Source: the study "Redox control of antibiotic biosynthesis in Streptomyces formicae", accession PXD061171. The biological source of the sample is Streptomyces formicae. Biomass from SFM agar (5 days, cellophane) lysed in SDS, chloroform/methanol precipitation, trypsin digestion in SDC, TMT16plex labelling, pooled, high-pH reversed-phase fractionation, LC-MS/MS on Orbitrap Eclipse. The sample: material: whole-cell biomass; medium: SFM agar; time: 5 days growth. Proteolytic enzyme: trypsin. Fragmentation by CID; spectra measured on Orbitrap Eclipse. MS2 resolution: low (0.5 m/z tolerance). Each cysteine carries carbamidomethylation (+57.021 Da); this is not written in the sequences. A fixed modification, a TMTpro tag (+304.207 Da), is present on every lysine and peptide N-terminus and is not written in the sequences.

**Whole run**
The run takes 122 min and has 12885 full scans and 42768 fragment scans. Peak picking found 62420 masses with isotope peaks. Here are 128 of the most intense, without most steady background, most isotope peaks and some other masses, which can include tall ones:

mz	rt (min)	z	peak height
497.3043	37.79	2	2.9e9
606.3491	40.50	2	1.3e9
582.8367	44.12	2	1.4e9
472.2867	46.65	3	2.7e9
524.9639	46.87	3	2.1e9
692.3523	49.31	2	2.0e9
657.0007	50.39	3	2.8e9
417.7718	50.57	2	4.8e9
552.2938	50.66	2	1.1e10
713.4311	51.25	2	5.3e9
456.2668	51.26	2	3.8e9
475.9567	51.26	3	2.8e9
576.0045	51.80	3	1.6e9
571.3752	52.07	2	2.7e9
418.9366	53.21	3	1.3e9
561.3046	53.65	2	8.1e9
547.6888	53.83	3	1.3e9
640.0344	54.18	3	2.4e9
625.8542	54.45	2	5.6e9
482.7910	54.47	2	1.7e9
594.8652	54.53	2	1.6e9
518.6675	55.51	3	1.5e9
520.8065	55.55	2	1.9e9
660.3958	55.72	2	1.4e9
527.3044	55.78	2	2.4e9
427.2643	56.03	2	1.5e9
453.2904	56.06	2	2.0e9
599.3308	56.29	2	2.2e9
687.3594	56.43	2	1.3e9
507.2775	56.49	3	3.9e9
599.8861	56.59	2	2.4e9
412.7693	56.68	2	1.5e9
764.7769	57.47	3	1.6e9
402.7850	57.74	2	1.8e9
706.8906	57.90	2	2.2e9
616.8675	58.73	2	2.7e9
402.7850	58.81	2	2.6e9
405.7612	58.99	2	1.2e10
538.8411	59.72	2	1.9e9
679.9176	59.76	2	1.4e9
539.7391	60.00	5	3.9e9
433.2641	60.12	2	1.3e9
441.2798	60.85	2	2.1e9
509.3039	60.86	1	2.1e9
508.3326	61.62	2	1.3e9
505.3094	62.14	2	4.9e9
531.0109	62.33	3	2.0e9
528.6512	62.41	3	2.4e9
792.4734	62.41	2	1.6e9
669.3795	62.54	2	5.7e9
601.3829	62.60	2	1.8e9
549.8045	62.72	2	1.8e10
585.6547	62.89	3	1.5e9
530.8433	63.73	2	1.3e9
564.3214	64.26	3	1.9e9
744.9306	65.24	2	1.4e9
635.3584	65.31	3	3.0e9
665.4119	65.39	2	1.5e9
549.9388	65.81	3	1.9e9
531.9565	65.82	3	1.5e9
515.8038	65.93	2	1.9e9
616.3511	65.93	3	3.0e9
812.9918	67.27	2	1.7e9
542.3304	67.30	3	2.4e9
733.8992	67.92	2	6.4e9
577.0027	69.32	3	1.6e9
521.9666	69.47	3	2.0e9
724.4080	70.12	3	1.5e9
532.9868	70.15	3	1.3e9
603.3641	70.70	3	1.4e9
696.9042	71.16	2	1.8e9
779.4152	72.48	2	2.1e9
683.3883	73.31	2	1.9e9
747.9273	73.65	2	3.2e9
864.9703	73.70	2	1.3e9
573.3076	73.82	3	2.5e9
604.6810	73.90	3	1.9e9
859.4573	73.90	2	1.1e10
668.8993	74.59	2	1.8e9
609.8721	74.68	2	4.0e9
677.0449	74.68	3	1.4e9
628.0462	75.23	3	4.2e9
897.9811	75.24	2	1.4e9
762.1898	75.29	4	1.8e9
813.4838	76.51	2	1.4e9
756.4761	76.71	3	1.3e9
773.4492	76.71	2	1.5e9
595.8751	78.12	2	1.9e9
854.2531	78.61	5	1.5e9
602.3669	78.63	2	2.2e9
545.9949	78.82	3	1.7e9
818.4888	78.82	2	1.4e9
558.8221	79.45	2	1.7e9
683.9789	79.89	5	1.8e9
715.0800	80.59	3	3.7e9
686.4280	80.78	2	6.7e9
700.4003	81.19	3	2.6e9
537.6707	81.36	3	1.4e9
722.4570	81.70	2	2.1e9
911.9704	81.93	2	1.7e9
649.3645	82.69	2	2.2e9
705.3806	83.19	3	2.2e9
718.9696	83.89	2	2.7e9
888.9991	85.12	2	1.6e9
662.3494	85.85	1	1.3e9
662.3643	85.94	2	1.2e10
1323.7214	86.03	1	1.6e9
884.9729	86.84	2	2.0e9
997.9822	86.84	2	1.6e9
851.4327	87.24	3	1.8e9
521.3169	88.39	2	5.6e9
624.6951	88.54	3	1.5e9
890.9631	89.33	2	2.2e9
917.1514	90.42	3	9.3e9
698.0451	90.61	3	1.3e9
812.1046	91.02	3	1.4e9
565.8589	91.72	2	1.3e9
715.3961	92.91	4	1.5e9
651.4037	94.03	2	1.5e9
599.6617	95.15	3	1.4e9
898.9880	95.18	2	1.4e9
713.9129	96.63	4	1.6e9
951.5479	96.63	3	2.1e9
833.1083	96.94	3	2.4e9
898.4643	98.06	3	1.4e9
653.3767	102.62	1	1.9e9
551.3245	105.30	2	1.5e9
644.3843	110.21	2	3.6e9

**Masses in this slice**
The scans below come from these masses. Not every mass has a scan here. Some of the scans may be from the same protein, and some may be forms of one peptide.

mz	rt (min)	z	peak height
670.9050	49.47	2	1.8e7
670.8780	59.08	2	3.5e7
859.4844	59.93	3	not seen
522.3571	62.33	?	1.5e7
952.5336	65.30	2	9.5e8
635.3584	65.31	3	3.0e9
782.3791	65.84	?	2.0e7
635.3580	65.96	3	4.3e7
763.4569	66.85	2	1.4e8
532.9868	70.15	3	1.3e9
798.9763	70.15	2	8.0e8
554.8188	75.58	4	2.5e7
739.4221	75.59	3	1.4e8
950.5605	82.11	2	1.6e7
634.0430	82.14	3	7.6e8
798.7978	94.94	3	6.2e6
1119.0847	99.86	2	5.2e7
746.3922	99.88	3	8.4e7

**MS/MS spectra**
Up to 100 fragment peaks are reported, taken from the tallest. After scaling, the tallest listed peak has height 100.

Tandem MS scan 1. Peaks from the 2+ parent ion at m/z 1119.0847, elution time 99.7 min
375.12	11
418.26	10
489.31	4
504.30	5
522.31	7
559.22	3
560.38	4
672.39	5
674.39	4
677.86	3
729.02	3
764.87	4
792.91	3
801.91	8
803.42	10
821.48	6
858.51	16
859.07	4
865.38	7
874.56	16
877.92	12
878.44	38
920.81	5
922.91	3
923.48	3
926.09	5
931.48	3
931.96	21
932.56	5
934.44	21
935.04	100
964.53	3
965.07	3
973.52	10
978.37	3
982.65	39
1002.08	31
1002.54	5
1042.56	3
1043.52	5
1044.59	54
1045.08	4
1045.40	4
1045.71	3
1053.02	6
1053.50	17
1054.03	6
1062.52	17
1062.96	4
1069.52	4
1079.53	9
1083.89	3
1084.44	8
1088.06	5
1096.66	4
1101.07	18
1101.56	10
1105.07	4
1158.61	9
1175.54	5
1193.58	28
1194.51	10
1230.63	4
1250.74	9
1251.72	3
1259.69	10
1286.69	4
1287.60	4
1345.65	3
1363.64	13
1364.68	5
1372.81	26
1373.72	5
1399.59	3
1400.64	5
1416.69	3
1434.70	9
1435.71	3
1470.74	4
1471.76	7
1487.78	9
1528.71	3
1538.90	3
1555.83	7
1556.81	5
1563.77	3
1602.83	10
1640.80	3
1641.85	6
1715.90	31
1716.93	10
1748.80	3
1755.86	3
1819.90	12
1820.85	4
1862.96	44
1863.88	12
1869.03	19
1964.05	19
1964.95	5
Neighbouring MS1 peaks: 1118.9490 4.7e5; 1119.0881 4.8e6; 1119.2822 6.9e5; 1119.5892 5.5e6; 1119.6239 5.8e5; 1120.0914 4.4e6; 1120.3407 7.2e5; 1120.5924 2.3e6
ID: IAANEAGINTLDDLFTGPT
Certainty: 0.99
Protein: Large ribosomal subunit protein uL10 (rplJ, A0A291QDV6)
Explained peaks: 1044.59 = b_8, 1862.96 = b_15, 1715.90 = b_14, 1193.58 = y_11, 1372.81 = b_11, 1964.05 = b_16, 874.56 = b_6, 1363.64 = y_13, 1819.90 = y_18, 1863.88 = b_15 13C, 375.12 = y_4, 1602.83 = b_13, 1194.51 = y_11 13C, 1716.93 = b_14 13C, 418.26 = b_1, 803.42 = b_5, 1259.69 = b_10, 1158.61 = b_9, 1079.53 = y_10, 1487.78 = b_12, 1434.70 = y_14, 522.31 = y_5, 865.38 = y_8, 1364.68 = y_13 13C, 1964.95 = b_16 13C, 1175.54 = y_11-H2O, 504.30 = y_5-H2O, 1373.72 = b_11 13C, 1470.74 = b_12-NH3, 489.31 = b_2, 1820.85 = y_18 13C, 560.38 = b_3, 674.39 = b_4, 1748.80 = y_17, 931.48 = b_7, 1416.69 = y_14-H2O, 1563.77 = y_15, 1345.65 = y_13-H2O, 1435.71 = y_14 13C

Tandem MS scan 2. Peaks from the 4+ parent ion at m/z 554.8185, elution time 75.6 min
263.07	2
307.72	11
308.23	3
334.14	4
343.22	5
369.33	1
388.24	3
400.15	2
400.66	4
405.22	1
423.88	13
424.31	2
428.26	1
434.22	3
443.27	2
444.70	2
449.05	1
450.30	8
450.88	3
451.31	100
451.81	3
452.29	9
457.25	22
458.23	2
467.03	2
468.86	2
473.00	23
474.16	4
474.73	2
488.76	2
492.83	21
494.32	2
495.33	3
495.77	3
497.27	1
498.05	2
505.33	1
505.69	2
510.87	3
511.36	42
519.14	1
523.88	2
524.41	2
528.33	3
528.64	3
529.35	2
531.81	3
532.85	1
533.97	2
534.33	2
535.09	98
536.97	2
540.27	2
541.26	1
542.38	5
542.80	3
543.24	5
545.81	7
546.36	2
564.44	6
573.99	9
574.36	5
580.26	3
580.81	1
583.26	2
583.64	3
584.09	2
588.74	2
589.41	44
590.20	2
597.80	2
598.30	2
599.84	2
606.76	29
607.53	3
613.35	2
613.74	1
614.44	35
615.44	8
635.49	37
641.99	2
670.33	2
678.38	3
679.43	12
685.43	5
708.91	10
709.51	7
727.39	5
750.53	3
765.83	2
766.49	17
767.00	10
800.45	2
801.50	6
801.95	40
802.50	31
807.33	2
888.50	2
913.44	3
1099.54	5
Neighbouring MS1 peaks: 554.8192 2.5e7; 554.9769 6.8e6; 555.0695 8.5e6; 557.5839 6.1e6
ID: KAFQDAFDAYK
Certainty: 0.99
Protein: Putative ABC transporter solute-binding protein (KY5_0887c, A0A291Q342)
Explained peaks: 451.31 = y_1, 801.95 = b_9 2+, 635.49 = b_6 2+, 614.44 = y_2, 766.49 = b_8 2+, 307.72 = y_2 2+, 708.91 = b_7 2+, 615.44 = y_2 13C, 685.43 = y_3, 599.84 = b_5 2+

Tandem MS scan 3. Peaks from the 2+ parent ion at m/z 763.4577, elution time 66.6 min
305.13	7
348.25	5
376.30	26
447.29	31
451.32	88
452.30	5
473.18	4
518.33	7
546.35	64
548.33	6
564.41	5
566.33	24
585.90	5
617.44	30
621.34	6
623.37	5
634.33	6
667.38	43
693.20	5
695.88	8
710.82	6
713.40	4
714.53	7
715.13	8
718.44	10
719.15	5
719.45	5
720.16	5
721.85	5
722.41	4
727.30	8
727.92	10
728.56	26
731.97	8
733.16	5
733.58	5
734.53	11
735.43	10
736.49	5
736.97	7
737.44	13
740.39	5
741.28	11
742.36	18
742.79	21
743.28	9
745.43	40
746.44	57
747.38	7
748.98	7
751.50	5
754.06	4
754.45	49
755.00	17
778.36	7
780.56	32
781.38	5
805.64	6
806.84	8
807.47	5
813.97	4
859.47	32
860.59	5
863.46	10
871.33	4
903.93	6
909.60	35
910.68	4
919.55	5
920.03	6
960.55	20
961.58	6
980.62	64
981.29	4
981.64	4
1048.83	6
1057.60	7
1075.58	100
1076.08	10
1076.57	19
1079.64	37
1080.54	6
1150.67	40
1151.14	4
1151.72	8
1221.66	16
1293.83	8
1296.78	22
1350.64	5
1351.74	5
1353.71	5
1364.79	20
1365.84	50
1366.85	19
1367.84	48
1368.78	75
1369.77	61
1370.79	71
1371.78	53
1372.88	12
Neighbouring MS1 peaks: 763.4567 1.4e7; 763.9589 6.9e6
ID: AAVAELTDK
Certainty: 0.99
Protein: Large ribosomal subunit protein uL10 (rplJ, A0A291QDV6)
Explained peaks: 1075.58 = b_8, 451.32 = y_1, 980.62 = y_6, 546.35 = b_3, 746.44 = b_5, 754.45 = parent-H2O 2+, 667.38 = y_3, 1150.67 = y_8, 1079.64 = y_7, 909.60 = y_5, 859.47 = b_6, 780.56 = y_4, 447.29 = b_2, 617.44 = b_4, 728.56 = b_5-H2O, 376.30 = b_1, 566.33 = y_2, 960.55 = b_7, 718.44 = a_5, 747.38 = b_5 13C, 518.33 = a_3, 1057.60 = b_8-H2O, 961.58 = b_7 13C, 1080.54 = y_7 13C, 548.33 = y_2-H2O, 348.25 = a_1, 860.59 = b_6 13C, 452.30 = y_1 13C, 781.38 = y_4 13C, 910.68 = y_5 13C

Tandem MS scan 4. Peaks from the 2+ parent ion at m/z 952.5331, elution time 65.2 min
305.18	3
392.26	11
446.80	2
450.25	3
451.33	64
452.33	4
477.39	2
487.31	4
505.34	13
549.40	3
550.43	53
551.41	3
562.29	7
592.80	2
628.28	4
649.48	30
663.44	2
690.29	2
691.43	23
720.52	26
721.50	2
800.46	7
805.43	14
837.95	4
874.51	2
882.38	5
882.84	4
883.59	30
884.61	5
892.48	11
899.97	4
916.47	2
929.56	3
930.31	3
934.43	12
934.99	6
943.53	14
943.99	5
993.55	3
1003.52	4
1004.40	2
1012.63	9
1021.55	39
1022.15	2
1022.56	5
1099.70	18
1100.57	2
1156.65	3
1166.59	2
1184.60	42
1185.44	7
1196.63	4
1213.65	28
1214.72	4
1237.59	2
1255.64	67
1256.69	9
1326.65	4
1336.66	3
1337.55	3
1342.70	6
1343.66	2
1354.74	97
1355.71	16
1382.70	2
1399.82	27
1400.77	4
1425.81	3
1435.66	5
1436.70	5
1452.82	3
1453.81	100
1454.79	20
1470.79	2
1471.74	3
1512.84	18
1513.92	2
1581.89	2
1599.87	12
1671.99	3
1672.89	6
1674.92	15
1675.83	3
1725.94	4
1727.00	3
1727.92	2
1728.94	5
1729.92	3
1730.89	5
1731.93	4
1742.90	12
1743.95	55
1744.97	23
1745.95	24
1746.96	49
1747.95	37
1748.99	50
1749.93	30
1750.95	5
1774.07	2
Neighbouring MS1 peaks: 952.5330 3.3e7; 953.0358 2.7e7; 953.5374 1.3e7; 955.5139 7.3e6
ID: SLGENSEYAVVK
Certainty: 0.99
Protein: Large ribosomal subunit protein uL10 (rplJ, A0A291QDV6)
Explained peaks: 1453.81 = b_11, 1354.74 = b_10, 1255.64 = b_9, 451.33 = y_1, 550.43 = y_2, 1184.60 = b_8, 1021.55 = b_7, 883.59 = y_5, 649.48 = y_3, 1213.65 = y_8, 1399.82 = y_10, 720.52 = y_4, 691.43 = b_4, 1454.79 = b_11 13C, 1099.70 = y_7, 1512.84 = y_11, 1355.71 = b_10 13C, 805.43 = b_5, 943.53 = parent-H2O 2+, 505.34 = b_2, 892.48 = b_6, 392.26 = b_1, 1256.69 = b_9 13C, 1012.63 = y_6, 1185.44 = b_8 13C, 562.29 = b_3, 1342.70 = y_9, 884.61 = y_5 13C, 452.33 = y_1 13C, 1214.72 = y_8 13C, 1400.77 = y_10 13C, 1196.63 = y_8-NH3, 1003.52 = b_7-H2O, 487.31 = b_2-H2O, 1156.65 = a_8, 551.41 = y_2 13C, 1336.66 = b_10-H2O, 1425.81 = a_11, 993.55 = a_7, 663.44 = a_4, 1513.92 = y_11 13C, 1343.66 = y_9 13C, 1382.70 = y_10-NH3, 477.39 = a_2, 721.50 = y_4 13C, 1004.40 = b_7-H2O 13C, 1100.57 = y_7 13C, 1166.59 = b_8-H2O, 874.51 = b_6-H2O, 1237.59 = b_9-H2O

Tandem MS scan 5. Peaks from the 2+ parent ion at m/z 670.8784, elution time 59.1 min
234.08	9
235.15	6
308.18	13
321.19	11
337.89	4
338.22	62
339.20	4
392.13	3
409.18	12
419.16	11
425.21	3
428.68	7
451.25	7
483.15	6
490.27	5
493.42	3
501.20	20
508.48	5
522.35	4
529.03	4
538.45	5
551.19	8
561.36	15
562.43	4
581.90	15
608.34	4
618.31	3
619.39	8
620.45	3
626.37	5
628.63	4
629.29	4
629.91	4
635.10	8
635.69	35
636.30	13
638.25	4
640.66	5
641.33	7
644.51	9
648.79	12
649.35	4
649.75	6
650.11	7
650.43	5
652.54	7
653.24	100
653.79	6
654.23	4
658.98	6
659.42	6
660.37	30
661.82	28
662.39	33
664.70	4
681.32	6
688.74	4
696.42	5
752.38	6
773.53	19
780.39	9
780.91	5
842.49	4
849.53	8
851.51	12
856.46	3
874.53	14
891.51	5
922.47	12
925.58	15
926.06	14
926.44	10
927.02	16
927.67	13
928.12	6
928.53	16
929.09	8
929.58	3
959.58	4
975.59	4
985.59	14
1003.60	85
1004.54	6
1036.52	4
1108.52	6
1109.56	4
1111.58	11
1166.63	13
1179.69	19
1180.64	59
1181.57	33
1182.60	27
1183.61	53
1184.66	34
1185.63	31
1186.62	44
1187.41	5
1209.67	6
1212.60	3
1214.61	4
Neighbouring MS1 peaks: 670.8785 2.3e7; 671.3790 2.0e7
ID: NAAVLTEYR
Certainty: 0.99
Protein: Large ribosomal subunit protein uL10 (rplJ, A0A291QDV6)
Explained peaks: 1003.60 = b_7, 338.22 = y_2, 660.37 = b_4, 661.82 = parent-H2O 2+, 773.53 = b_5, 561.36 = b_3, 874.53 = b_6, 985.59 = b_7-H2O, 1166.63 = b_8, 922.47 = y_8, 851.51 = y_7, 419.16 = b_1, 321.19 = y_2-NH3, 780.39 = y_6, 551.19 = y_4-NH3, 681.32 = y_5, 1004.54 = b_7 13C, 490.27 = b_2, 562.43 = b_3 13C, 975.59 = a_7, 856.46 = b_6-H2O

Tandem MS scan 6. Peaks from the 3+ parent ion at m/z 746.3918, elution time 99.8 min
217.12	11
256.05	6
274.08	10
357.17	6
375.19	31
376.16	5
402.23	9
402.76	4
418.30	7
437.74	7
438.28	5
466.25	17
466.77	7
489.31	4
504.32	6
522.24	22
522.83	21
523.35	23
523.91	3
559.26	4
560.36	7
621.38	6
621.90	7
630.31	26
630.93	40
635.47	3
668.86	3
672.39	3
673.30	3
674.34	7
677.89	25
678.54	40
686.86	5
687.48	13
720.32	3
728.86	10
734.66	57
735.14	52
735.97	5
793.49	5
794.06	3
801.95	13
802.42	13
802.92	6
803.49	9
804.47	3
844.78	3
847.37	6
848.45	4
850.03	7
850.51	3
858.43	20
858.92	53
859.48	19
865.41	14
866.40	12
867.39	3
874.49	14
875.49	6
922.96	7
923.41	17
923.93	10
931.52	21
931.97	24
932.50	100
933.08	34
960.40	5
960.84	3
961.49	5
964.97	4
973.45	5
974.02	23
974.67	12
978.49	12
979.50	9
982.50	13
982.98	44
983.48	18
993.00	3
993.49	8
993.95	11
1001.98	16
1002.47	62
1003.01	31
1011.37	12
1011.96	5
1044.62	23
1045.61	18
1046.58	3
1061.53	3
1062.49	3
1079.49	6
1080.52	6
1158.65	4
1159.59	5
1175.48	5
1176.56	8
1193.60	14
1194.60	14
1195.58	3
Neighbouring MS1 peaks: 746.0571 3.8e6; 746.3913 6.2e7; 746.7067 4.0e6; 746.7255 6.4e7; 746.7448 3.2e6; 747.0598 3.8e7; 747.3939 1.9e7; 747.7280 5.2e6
Same neutral mass as scan 1, in a different charge state and at about the same time. Recurring here: scan 1's b_7, b_8, b_9, y_4, y_5, y_8, y_10 and y_11.
ID: IAANEAGINTLDDLFTGPT
Certainty: 0.90
Protein: Large ribosomal subunit protein uL10 (rplJ, A0A291QDV6)
Explained peaks: 858.92 = b_14 2+, 982.98 = b_16 2+, 375.19 = y_4, 630.31 = b_10 2+, 677.89 = b_11-H2O 2+, 931.97 = b_15 2+, 1044.62 = b_8, 522.24 = y_5, 522.83 = b_8 2+, 931.52 = b_7, 1045.61 = b_8 13C, 1001.98 = b_17-H2O 2+, 1193.60 = y_11, 865.41 = y_8, 874.49 = b_6, 801.95 = b_13 2+, 978.49 = y_9, 1011.37 = b_17 2+, 217.12 = y_2, 274.08 = y_3, 979.50 = y_9 13C, 1176.56 = y_11-NH3, 418.30 = b_1, 560.36 = b_3, 674.34 = b_4, 1079.49 = y_10, 847.37 = y_8-H2O, 875.49 = b_6 13C, 357.17 = y_4-H2O, 504.32 = y_5-H2O, 686.86 = b_11 2+, 376.16 = y_4 13C, 1158.65 = b_9, 848.45 = y_8-H2O 13C, 489.31 = b_2, 1061.53 = y_10-H2O, 635.47 = y_6

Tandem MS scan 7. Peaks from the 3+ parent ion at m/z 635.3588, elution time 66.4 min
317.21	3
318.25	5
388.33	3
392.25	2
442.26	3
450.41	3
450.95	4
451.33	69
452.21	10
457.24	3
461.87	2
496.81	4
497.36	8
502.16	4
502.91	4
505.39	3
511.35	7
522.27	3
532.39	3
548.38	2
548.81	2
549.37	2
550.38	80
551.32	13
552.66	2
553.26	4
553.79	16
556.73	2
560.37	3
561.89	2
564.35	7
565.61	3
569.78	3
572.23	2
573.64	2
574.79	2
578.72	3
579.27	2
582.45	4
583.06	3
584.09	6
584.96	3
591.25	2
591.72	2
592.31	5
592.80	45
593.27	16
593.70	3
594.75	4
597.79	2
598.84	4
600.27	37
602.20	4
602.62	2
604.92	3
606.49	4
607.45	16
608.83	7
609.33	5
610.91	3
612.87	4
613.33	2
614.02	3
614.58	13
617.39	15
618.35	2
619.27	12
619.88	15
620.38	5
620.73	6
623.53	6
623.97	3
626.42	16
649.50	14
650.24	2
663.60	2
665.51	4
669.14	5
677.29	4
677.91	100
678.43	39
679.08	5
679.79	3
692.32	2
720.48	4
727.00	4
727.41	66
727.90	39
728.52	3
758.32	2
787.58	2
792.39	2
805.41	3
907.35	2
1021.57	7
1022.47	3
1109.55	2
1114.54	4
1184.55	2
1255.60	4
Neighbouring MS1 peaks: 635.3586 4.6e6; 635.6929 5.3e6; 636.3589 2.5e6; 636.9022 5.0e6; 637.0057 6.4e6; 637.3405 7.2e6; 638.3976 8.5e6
The same neutral mass as scan 4, at another charge. Recurring here: scan 4's b_5, b_7, b_8, b_9, y_1, y_2, y_3 and y_4.
ID: SLGENSEYAVVK
Certainty: 0.99
Protein: Large ribosomal subunit protein uL10 (rplJ, A0A291QDV6)
Explained peaks: 677.91 = b_10 2+, 550.38 = y_2, 451.33 = y_1, 727.41 = b_11 2+, 592.80 = b_8 2+, 607.45 = y_8 2+, 649.50 = y_3, 551.32 = y_2 13C, 619.27 = b_9-H2O 2+, 452.21 = y_1 13C, 1021.57 = b_7, 720.48 = y_4, 1255.60 = b_9, 805.41 = b_5, 1022.47 = b_7 13C, 505.39 = b_2, 392.25 = b_1, 1184.55 = b_8

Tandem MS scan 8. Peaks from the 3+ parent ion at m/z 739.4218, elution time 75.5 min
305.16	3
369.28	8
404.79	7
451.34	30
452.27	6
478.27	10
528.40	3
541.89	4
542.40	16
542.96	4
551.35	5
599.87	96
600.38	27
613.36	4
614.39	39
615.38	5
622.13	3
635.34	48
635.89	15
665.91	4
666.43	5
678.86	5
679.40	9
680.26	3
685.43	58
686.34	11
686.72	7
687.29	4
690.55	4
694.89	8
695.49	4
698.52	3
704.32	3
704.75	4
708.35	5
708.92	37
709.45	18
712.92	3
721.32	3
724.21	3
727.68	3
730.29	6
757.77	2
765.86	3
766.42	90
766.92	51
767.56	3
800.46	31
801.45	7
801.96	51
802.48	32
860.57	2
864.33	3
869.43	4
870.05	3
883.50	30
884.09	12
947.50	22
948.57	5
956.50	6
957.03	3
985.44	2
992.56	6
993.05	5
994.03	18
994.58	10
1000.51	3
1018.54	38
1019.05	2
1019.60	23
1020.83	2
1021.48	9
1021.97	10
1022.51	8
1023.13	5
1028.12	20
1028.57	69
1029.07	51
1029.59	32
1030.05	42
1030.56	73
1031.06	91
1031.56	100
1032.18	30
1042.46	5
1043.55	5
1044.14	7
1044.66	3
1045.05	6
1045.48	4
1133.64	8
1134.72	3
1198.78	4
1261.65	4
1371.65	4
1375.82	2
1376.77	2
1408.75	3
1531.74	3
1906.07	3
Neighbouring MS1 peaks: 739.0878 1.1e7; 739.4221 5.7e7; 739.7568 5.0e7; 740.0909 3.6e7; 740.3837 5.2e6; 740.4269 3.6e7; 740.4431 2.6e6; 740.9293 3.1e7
The same neutral mass as scan 2, in a different charge state and at about the same time. Recurring here: that scan's b_5 2+, b_6 2+, b_7 2+, b_8 2+, b_9 2+, y_1, y_2 and y_3.
ID: KAFQDAFDAYK
Certainty: 0.99
Protein: Putative ABC transporter solute-binding protein (KY5_0887c, A0A291Q342)
Explained peaks: 599.87 = b_5 2+, 766.42 = b_8 2+, 685.43 = y_3, 801.96 = b_9 2+, 635.34 = b_6 2+, 614.39 = y_2, 1018.54 = y_6, 708.92 = b_7 2+, 800.46 = y_4, 883.50 = b_10 2+, 451.34 = y_1, 947.50 = y_5, 542.40 = b_4 2+, 686.34 = y_3 13C, 478.27 = b_3 2+, 1133.64 = y_7, 369.28 = b_1 2+, 801.45 = y_4 13C, 404.79 = b_2 2+, 452.27 = y_1 13C, 948.57 = y_5 13C, 615.38 = y_2 13C, 1261.65 = y_8, 1198.78 = b_5, 1134.72 = y_7 13C, 1531.74 = b_8, 1408.75 = y_9, 1000.51 = y_6-H2O

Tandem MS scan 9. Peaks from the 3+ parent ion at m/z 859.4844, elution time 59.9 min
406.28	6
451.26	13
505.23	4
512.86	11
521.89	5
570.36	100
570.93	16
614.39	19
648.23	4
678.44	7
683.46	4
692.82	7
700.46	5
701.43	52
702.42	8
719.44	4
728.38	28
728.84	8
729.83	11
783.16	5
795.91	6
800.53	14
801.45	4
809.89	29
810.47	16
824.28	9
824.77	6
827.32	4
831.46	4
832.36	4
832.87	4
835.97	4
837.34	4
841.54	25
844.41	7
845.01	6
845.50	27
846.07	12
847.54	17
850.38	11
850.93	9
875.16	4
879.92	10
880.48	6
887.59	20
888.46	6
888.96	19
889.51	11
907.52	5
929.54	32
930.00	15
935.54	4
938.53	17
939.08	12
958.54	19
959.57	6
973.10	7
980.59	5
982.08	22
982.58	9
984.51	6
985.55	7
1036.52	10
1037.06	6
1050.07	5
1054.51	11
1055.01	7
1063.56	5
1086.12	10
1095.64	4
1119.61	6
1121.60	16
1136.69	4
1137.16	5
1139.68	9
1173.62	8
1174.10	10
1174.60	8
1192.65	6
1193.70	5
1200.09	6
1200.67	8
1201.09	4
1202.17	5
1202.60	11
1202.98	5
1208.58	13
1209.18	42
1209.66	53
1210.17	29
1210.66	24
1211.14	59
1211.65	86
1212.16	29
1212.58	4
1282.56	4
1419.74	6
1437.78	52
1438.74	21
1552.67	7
ID: TVSKDGSTAYASVSYK
Certainty: 0.99
Protein: Putative drug exporters of the RND superfamily (KY5_3366c, A0A291QAA9)
Explained peaks: 570.36 = b_5 2+, 1437.78 = y_11, 701.43 = y_3, 929.54 = b_13-H2O 2+, 809.89 = b_10 2+, 728.38 = b_9 2+, 845.50 = b_11 2+, 982.08 = b_14 2+, 1438.74 = y_11 13C, 887.59 = y_5, 614.39 = y_2, 888.96 = b_12 2+, 958.54 = y_6, 938.53 = b_13 2+, 1121.60 = y_7, 800.53 = y_4, 451.26 = y_1, 512.86 = b_4 2+, 1086.12 = y_15 2+, 1036.52 = y_14 2+, 1139.68 = b_5, 702.42 = y_3 13C, 692.82 = b_8 2+, 888.46 = y_5 13C, 959.57 = y_6 13C, 1419.74 = y_11-H2O, 406.28 = b_1, 1192.65 = y_8, 1063.56 = b_15 2+, 1193.70 = y_8 13C, 801.45 = y_4 13C, 683.46 = y_3-H2O

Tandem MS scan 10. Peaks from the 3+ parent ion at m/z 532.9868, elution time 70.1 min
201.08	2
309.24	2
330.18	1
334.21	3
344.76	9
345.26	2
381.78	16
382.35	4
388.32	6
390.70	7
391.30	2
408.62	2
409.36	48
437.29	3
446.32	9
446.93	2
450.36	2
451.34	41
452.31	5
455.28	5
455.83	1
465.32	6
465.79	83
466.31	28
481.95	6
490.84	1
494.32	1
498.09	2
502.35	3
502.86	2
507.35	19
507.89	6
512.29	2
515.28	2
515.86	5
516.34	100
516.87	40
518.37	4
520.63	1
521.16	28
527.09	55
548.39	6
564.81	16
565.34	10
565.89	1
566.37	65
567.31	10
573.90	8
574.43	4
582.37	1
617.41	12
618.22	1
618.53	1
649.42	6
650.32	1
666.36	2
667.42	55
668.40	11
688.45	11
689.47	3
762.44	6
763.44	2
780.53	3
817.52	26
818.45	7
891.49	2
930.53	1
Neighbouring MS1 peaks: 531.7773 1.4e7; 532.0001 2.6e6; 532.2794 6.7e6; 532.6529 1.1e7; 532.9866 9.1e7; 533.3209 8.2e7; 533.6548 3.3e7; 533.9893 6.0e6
Against scan 3, the neutral mass is about 71.04 Da heavier. Shared peaks include scan 3's y_1, y_2, y_3 and y_4. Shifted by that mass: that scan's b_2 to 518.37 (b_3 here), b_3 to 617.41 (b_4 here), b_4 to 688.45 (b_5 here), b_5 to 817.52 (b_6 here), b_6 to 930.53 (b_7 here).
ID: AAAVAELTDK
Certainty: 0.99
Protein: Large ribosomal subunit protein uL10 (rplJ, A0A291QDV6)
Explained peaks: 516.34 = b_8 2+, 465.79 = b_7 2+, 566.37 = y_2, 667.42 = y_3, 527.09 = parent-H2O 3+, 409.36 = b_6 2+, 451.34 = y_1, 817.52 = b_6, 507.35 = b_8-H2O 2+, 564.81 = b_9-H2O 2+, 617.41 = b_4, 688.45 = b_5, 668.40 = y_3 13C, 567.31 = y_2 13C, 344.76 = b_5 2+, 446.32 = y_5-H2O 2+, 573.90 = b_9 2+, 818.45 = b_6 13C, 649.42 = y_3-H2O, 481.95 = y_6-H2O 2+, 548.39 = y_2-H2O, 762.44 = y_4-H2O, 452.31 = y_1 13C, 455.28 = y_5 2+, 518.37 = b_3, 334.21 = y_3 2+, 780.53 = y_4, 689.47 = b_5 13C, 763.44 = y_4-H2O 13C, 650.32 = y_3-H2O 13C, 618.22 = b_4 13C, 930.53 = b_7

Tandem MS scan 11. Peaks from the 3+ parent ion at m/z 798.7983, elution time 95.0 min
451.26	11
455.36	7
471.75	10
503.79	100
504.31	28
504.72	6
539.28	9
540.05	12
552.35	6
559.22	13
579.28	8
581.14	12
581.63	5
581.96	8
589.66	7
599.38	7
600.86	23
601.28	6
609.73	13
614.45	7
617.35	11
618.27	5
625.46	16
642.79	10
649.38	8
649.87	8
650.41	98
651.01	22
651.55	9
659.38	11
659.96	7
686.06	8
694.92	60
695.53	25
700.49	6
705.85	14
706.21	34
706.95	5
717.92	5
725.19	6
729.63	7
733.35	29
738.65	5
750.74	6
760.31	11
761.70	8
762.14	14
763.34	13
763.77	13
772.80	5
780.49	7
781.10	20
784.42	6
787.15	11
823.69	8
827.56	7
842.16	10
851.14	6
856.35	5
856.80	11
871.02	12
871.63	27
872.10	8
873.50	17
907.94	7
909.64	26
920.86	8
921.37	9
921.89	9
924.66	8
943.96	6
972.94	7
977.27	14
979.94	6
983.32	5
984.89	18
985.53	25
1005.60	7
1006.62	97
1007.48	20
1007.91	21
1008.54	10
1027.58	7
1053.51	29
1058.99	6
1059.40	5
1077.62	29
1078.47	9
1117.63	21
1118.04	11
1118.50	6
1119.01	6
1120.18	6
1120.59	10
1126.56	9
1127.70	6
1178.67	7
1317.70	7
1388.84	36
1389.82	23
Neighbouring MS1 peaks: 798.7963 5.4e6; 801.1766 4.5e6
ID: ISGLDDVLTVAPPM(ox)LTK
Certainty: 0.90
Protein: Putative drug exporters of the RND superfamily (KY5_3366c, A0A291QAA9)
Explained peaks: 503.79 = y_6 2+, 650.41 = b_10-H2O 2+, 1006.62 = y_6, 694.92 = b_11 2+, 1388.84 = b_11, 1077.62 = y_7, 909.64 = y_5, 600.86 = b_9-H2O 2+, 1389.82 = b_11 13C, 1117.63 = b_8, 1007.48 = y_6 13C, 451.26 = y_1, 659.38 = b_10 2+, 1078.47 = y_7 13C, 455.36 = y_5 2+, 1317.70 = b_10, 552.35 = y_2

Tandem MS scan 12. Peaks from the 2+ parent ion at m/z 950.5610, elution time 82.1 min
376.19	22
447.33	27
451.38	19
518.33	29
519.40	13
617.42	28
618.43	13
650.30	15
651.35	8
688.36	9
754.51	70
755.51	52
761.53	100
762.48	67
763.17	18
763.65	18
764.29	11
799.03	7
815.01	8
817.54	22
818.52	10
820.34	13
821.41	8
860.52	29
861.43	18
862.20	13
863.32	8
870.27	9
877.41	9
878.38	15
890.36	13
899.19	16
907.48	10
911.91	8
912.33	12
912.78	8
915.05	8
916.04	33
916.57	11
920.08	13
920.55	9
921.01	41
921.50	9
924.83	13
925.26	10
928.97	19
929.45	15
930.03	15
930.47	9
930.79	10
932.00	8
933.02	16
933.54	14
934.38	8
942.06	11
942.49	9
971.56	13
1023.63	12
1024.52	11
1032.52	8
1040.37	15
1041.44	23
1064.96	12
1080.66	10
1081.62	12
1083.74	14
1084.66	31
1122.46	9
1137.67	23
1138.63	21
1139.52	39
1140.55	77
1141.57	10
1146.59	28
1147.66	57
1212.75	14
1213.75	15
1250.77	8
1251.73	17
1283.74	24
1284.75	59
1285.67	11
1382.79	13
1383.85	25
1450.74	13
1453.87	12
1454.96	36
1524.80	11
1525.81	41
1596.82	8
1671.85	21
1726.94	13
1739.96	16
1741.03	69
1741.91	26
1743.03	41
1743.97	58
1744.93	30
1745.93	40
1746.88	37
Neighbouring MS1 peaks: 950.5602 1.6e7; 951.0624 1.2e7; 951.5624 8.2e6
Against scan 10, the neutral mass is about 303.17 Da heavier. Shared peaks include scan 10's b_3, b_4, b_5 and b_6. Moved by the same mass: scan 10's y_1 to 754.51 (y_3 here), y_4 to 1083.74 (y_6 here).
ID: AAAVAELTDKFR
Certainty: 0.90
Protein: Large ribosomal subunit protein uL10 (rplJ, A0A291QDV6)
Explained peaks: 754.51 = y_3, 518.33 = b_3, 1146.59 = b_9, 617.42 = b_4, 447.33 = b_2, 1283.74 = y_8, 817.54 = b_6, 376.19 = b_1, 763.17 = y_11 2+, 1083.74 = y_6, 1212.75 = y_7, 1382.79 = y_9, 519.40 = b_3 13C, 618.43 = b_4 13C, 1453.87 = y_10, 1524.80 = y_11, 818.52 = b_6 13C, 688.36 = b_5

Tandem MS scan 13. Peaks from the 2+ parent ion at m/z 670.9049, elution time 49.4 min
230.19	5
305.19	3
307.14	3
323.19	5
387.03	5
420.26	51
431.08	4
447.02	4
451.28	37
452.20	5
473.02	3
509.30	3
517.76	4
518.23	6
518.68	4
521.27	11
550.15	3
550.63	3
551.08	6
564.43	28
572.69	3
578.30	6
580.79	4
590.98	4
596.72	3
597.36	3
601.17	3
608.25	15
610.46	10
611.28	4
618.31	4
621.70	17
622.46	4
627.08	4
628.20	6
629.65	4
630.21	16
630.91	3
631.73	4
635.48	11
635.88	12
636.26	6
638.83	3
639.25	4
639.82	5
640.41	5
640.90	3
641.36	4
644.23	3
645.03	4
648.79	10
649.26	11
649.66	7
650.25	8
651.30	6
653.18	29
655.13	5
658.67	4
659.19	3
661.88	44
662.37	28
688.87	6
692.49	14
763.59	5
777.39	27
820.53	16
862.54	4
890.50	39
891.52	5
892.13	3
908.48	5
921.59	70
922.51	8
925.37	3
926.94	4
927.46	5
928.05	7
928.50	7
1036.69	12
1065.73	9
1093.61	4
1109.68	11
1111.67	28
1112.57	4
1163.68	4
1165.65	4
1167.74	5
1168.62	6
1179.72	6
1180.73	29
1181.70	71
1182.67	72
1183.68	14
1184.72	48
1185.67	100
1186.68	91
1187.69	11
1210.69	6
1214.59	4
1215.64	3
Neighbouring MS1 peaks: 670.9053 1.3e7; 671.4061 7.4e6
ID: DTGAQLK
Certainty: 0.99
Protein: Putative drug exporters of the RND superfamily (KY5_3366c, A0A291QAA9)
Explained peaks: 921.59 = y_6, 420.26 = b_1, 661.88 = parent-H2O 2+, 890.50 = b_6, 451.28 = y_1, 564.43 = y_2, 777.39 = b_5, 820.53 = y_5, 692.49 = y_3, 649.26 = b_4, 521.27 = b_2, 922.51 = y_6 13C, 578.30 = b_3, 452.20 = y_1 13C, 891.52 = b_6 13C, 763.59 = y_4, 862.54 = a_6

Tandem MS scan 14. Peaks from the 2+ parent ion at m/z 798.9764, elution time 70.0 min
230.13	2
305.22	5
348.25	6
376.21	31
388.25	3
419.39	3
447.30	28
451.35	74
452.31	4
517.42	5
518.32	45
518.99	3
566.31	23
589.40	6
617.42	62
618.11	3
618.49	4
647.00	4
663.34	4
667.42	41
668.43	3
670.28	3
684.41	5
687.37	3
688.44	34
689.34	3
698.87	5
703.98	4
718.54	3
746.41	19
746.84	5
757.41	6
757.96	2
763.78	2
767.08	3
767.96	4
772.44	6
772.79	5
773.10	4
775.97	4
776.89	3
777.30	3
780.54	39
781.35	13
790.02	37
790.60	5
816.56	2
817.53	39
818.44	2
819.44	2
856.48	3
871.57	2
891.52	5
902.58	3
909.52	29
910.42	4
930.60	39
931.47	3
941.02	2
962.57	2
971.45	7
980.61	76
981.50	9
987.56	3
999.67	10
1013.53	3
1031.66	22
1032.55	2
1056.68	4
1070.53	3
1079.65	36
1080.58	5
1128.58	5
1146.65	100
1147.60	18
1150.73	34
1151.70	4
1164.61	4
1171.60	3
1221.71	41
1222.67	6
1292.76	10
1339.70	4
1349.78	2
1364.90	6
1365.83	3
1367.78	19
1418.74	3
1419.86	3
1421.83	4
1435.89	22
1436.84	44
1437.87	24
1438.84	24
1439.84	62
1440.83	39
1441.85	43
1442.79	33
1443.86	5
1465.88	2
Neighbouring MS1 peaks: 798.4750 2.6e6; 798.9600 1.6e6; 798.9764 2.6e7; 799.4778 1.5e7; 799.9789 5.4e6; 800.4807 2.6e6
The same neutral mass as scan 10, in a different charge state and at about the same time. The peaks in common include that scan's b_4, b_5, b_6, b_7, y_1, y_2, y_3 and y_4.
ID: AAAVAELTDK
Certainty: 0.99
Protein: Large ribosomal subunit protein uL10 (rplJ, A0A291QDV6)
Explained peaks: 1146.65 = b_9, 980.61 = y_6, 451.35 = y_1, 617.42 = b_4, 518.32 = b_3, 1221.71 = y_9, 667.42 = y_3, 930.60 = b_7, 817.53 = b_6, 780.54 = y_4, 790.02 = parent-H2O 2+, 1079.65 = y_7, 1150.73 = y_8, 688.44 = b_5, 376.21 = b_1, 909.52 = y_5, 447.30 = b_2, 566.31 = y_2, 1031.66 = b_8, 1147.60 = b_9 13C, 781.35 = y_4 13C, 981.50 = y_6 13C, 589.40 = a_4, 1222.67 = y_9 13C, 348.25 = a_1, 1080.58 = y_7 13C, 891.52 = y_5-H2O, 1128.58 = b_9-H2O, 910.42 = y_5 13C, 1151.70 = y_8 13C, 452.31 = y_1 13C, 931.47 = b_7 13C, 668.43 = y_3 13C, 419.39 = a_2, 902.58 = a_7, 689.34 = b_5 13C, 1013.53 = b_8-H2O, 962.57 = y_6-H2O, 818.44 = b_6 13C, 1032.55 = b_8 13C

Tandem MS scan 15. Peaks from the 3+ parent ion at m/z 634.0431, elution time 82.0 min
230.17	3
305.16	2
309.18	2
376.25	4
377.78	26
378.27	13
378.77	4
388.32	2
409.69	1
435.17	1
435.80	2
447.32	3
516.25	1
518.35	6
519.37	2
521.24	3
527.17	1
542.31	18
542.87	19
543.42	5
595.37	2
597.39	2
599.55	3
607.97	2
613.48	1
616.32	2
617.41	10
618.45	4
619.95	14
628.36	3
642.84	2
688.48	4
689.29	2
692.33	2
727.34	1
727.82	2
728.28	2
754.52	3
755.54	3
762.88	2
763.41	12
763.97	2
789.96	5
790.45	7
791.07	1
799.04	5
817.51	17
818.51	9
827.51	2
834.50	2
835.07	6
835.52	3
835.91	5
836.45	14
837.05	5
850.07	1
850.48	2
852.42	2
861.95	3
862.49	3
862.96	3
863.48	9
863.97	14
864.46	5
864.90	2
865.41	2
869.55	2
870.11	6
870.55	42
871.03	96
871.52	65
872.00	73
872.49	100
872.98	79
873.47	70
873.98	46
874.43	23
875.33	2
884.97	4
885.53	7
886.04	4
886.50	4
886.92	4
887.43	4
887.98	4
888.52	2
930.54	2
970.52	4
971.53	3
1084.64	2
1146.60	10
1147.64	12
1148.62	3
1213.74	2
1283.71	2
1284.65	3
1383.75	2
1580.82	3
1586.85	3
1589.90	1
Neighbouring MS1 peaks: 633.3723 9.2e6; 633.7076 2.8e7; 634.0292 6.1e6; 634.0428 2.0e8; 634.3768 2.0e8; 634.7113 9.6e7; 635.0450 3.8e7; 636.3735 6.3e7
Same neutral mass as scan 12, in a different charge state and at about the same time. Recurring here: scan 12's b_3, b_4, b_5, b_6, b_9, y_3, y_8 and y_11 2+.
ID: AAAVAELTDKFR
Certainty: 0.90
Protein: Large ribosomal subunit protein uL10 (rplJ, A0A291QDV6)
Explained peaks: 377.78 = y_3 2+, 542.31 = y_6 2+, 817.51 = b_6, 863.97 = b_11 2+, 763.41 = y_11 2+, 617.41 = b_4, 1146.60 = b_9, 818.51 = b_6 13C, 518.35 = b_3, 789.96 = b_10 2+, 376.25 = b_1, 618.45 = b_4 13C, 970.52 = y_5, 688.48 = b_5, 447.32 = b_2, 754.52 = y_3, 971.53 = y_5 13C, 305.16 = y_2-NH3, 519.37 = b_3 13C, 1283.71 = y_8, 689.29 = b_5 13C, 930.54 = b_7

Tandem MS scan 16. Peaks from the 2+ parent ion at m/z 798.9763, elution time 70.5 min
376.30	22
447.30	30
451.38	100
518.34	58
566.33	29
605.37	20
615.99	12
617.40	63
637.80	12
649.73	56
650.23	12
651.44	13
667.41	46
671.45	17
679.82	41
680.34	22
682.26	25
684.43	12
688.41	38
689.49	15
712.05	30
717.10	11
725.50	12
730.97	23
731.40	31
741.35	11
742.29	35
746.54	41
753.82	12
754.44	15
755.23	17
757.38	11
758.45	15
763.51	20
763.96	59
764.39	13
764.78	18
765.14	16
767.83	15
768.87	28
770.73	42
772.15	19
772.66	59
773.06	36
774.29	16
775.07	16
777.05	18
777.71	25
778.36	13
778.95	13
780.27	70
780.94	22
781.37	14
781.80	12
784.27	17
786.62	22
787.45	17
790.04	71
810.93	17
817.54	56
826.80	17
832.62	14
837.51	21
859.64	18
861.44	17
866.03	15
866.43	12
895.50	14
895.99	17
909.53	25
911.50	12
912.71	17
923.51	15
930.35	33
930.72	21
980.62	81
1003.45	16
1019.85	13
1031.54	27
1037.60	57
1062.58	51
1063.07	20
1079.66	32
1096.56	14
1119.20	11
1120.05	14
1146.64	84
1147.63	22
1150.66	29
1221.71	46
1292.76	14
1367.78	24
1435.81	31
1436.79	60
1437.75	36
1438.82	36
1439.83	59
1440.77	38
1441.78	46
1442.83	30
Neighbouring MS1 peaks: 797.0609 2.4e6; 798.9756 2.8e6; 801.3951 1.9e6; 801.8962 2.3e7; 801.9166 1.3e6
The same precursor as scan 14. Shared peaks include that scan's y_1, y_2, y_3, y_5, y_6, y_7, y_8 and y_9.
ID: AAAVAELTDK
Certainty: 0.99
Protein: Large ribosomal subunit protein uL10 (rplJ, A0A291QDV6)
Explained peaks: 451.38 = y_1, 1146.64 = b_9, 980.62 = y_6, 790.04 = parent-H2O 2+, 617.40 = b_4, 518.34 = b_3, 817.54 = b_6, 1221.71 = y_9, 667.41 = y_3, 688.41 = b_5, 1079.66 = y_7, 447.30 = b_2, 566.33 = y_2, 1150.66 = y_8, 1031.54 = b_8, 909.53 = y_5, 1147.63 = b_9 13C, 376.30 = b_1, 930.72 = b_7, 763.51 = y_4-NH3, 689.49 = b_5 13C

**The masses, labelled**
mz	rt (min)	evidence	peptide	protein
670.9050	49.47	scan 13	DTGAQLK	Putative drug exporters of the RND superfamily (A0A291QAA9)
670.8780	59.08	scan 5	NAAVLTEYR	rplJ
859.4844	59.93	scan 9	TVSKDGSTAYASVSYK	Putative drug exporters of the RND superfamily (A0A291QAA9)
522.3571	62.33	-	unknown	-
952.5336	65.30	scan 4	SLGENSEYAVVK	rplJ
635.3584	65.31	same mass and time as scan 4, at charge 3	SLGENSEYAVVK	rplJ
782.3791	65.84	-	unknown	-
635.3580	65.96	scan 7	SLGENSEYAVVK	rplJ
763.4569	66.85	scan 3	AAVAELTDK	rplJ
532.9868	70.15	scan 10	AAAVAELTDK	rplJ
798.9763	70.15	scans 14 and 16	AAAVAELTDK	rplJ
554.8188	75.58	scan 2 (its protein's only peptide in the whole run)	KAFQDAFDAYK	Putative ABC transporter solute-binding protein (A0A291Q342) (rests on one peptide)
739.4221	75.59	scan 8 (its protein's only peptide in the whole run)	KAFQDAFDAYK	Putative ABC transporter solute-binding protein (A0A291Q342) (rests on one peptide)
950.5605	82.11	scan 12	AAAVAELTDKFR	rplJ
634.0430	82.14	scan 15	AAAVAELTDKFR	rplJ
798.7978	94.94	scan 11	ISGLDDVLTVAPPM(ox)LTK	Putative drug exporters of the RND superfamily (A0A291QAA9)
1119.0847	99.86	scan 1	IAANEAGINTLDDLFTGPT	rplJ
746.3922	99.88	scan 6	IAANEAGINTLDDLFTGPT	rplJ

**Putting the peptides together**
- Scans 1, 3, 4, 5, 6, 7, 10, 12, 14, 15 and 16: 6 peptides of Large ribosomal subunit protein uL10 (rplJ, A0A291QDV6). These scans cover residues 7-18, 21-29, 42-53 and 59-77 of its 176 residues.
- Scans 9, 11 and 13: 3 peptides of Putative drug exporters of the RND superfamily (KY5_3366c, A0A291QAA9). These scans cover residues 119-134, 453-469 and 498-504 of its 746 residues.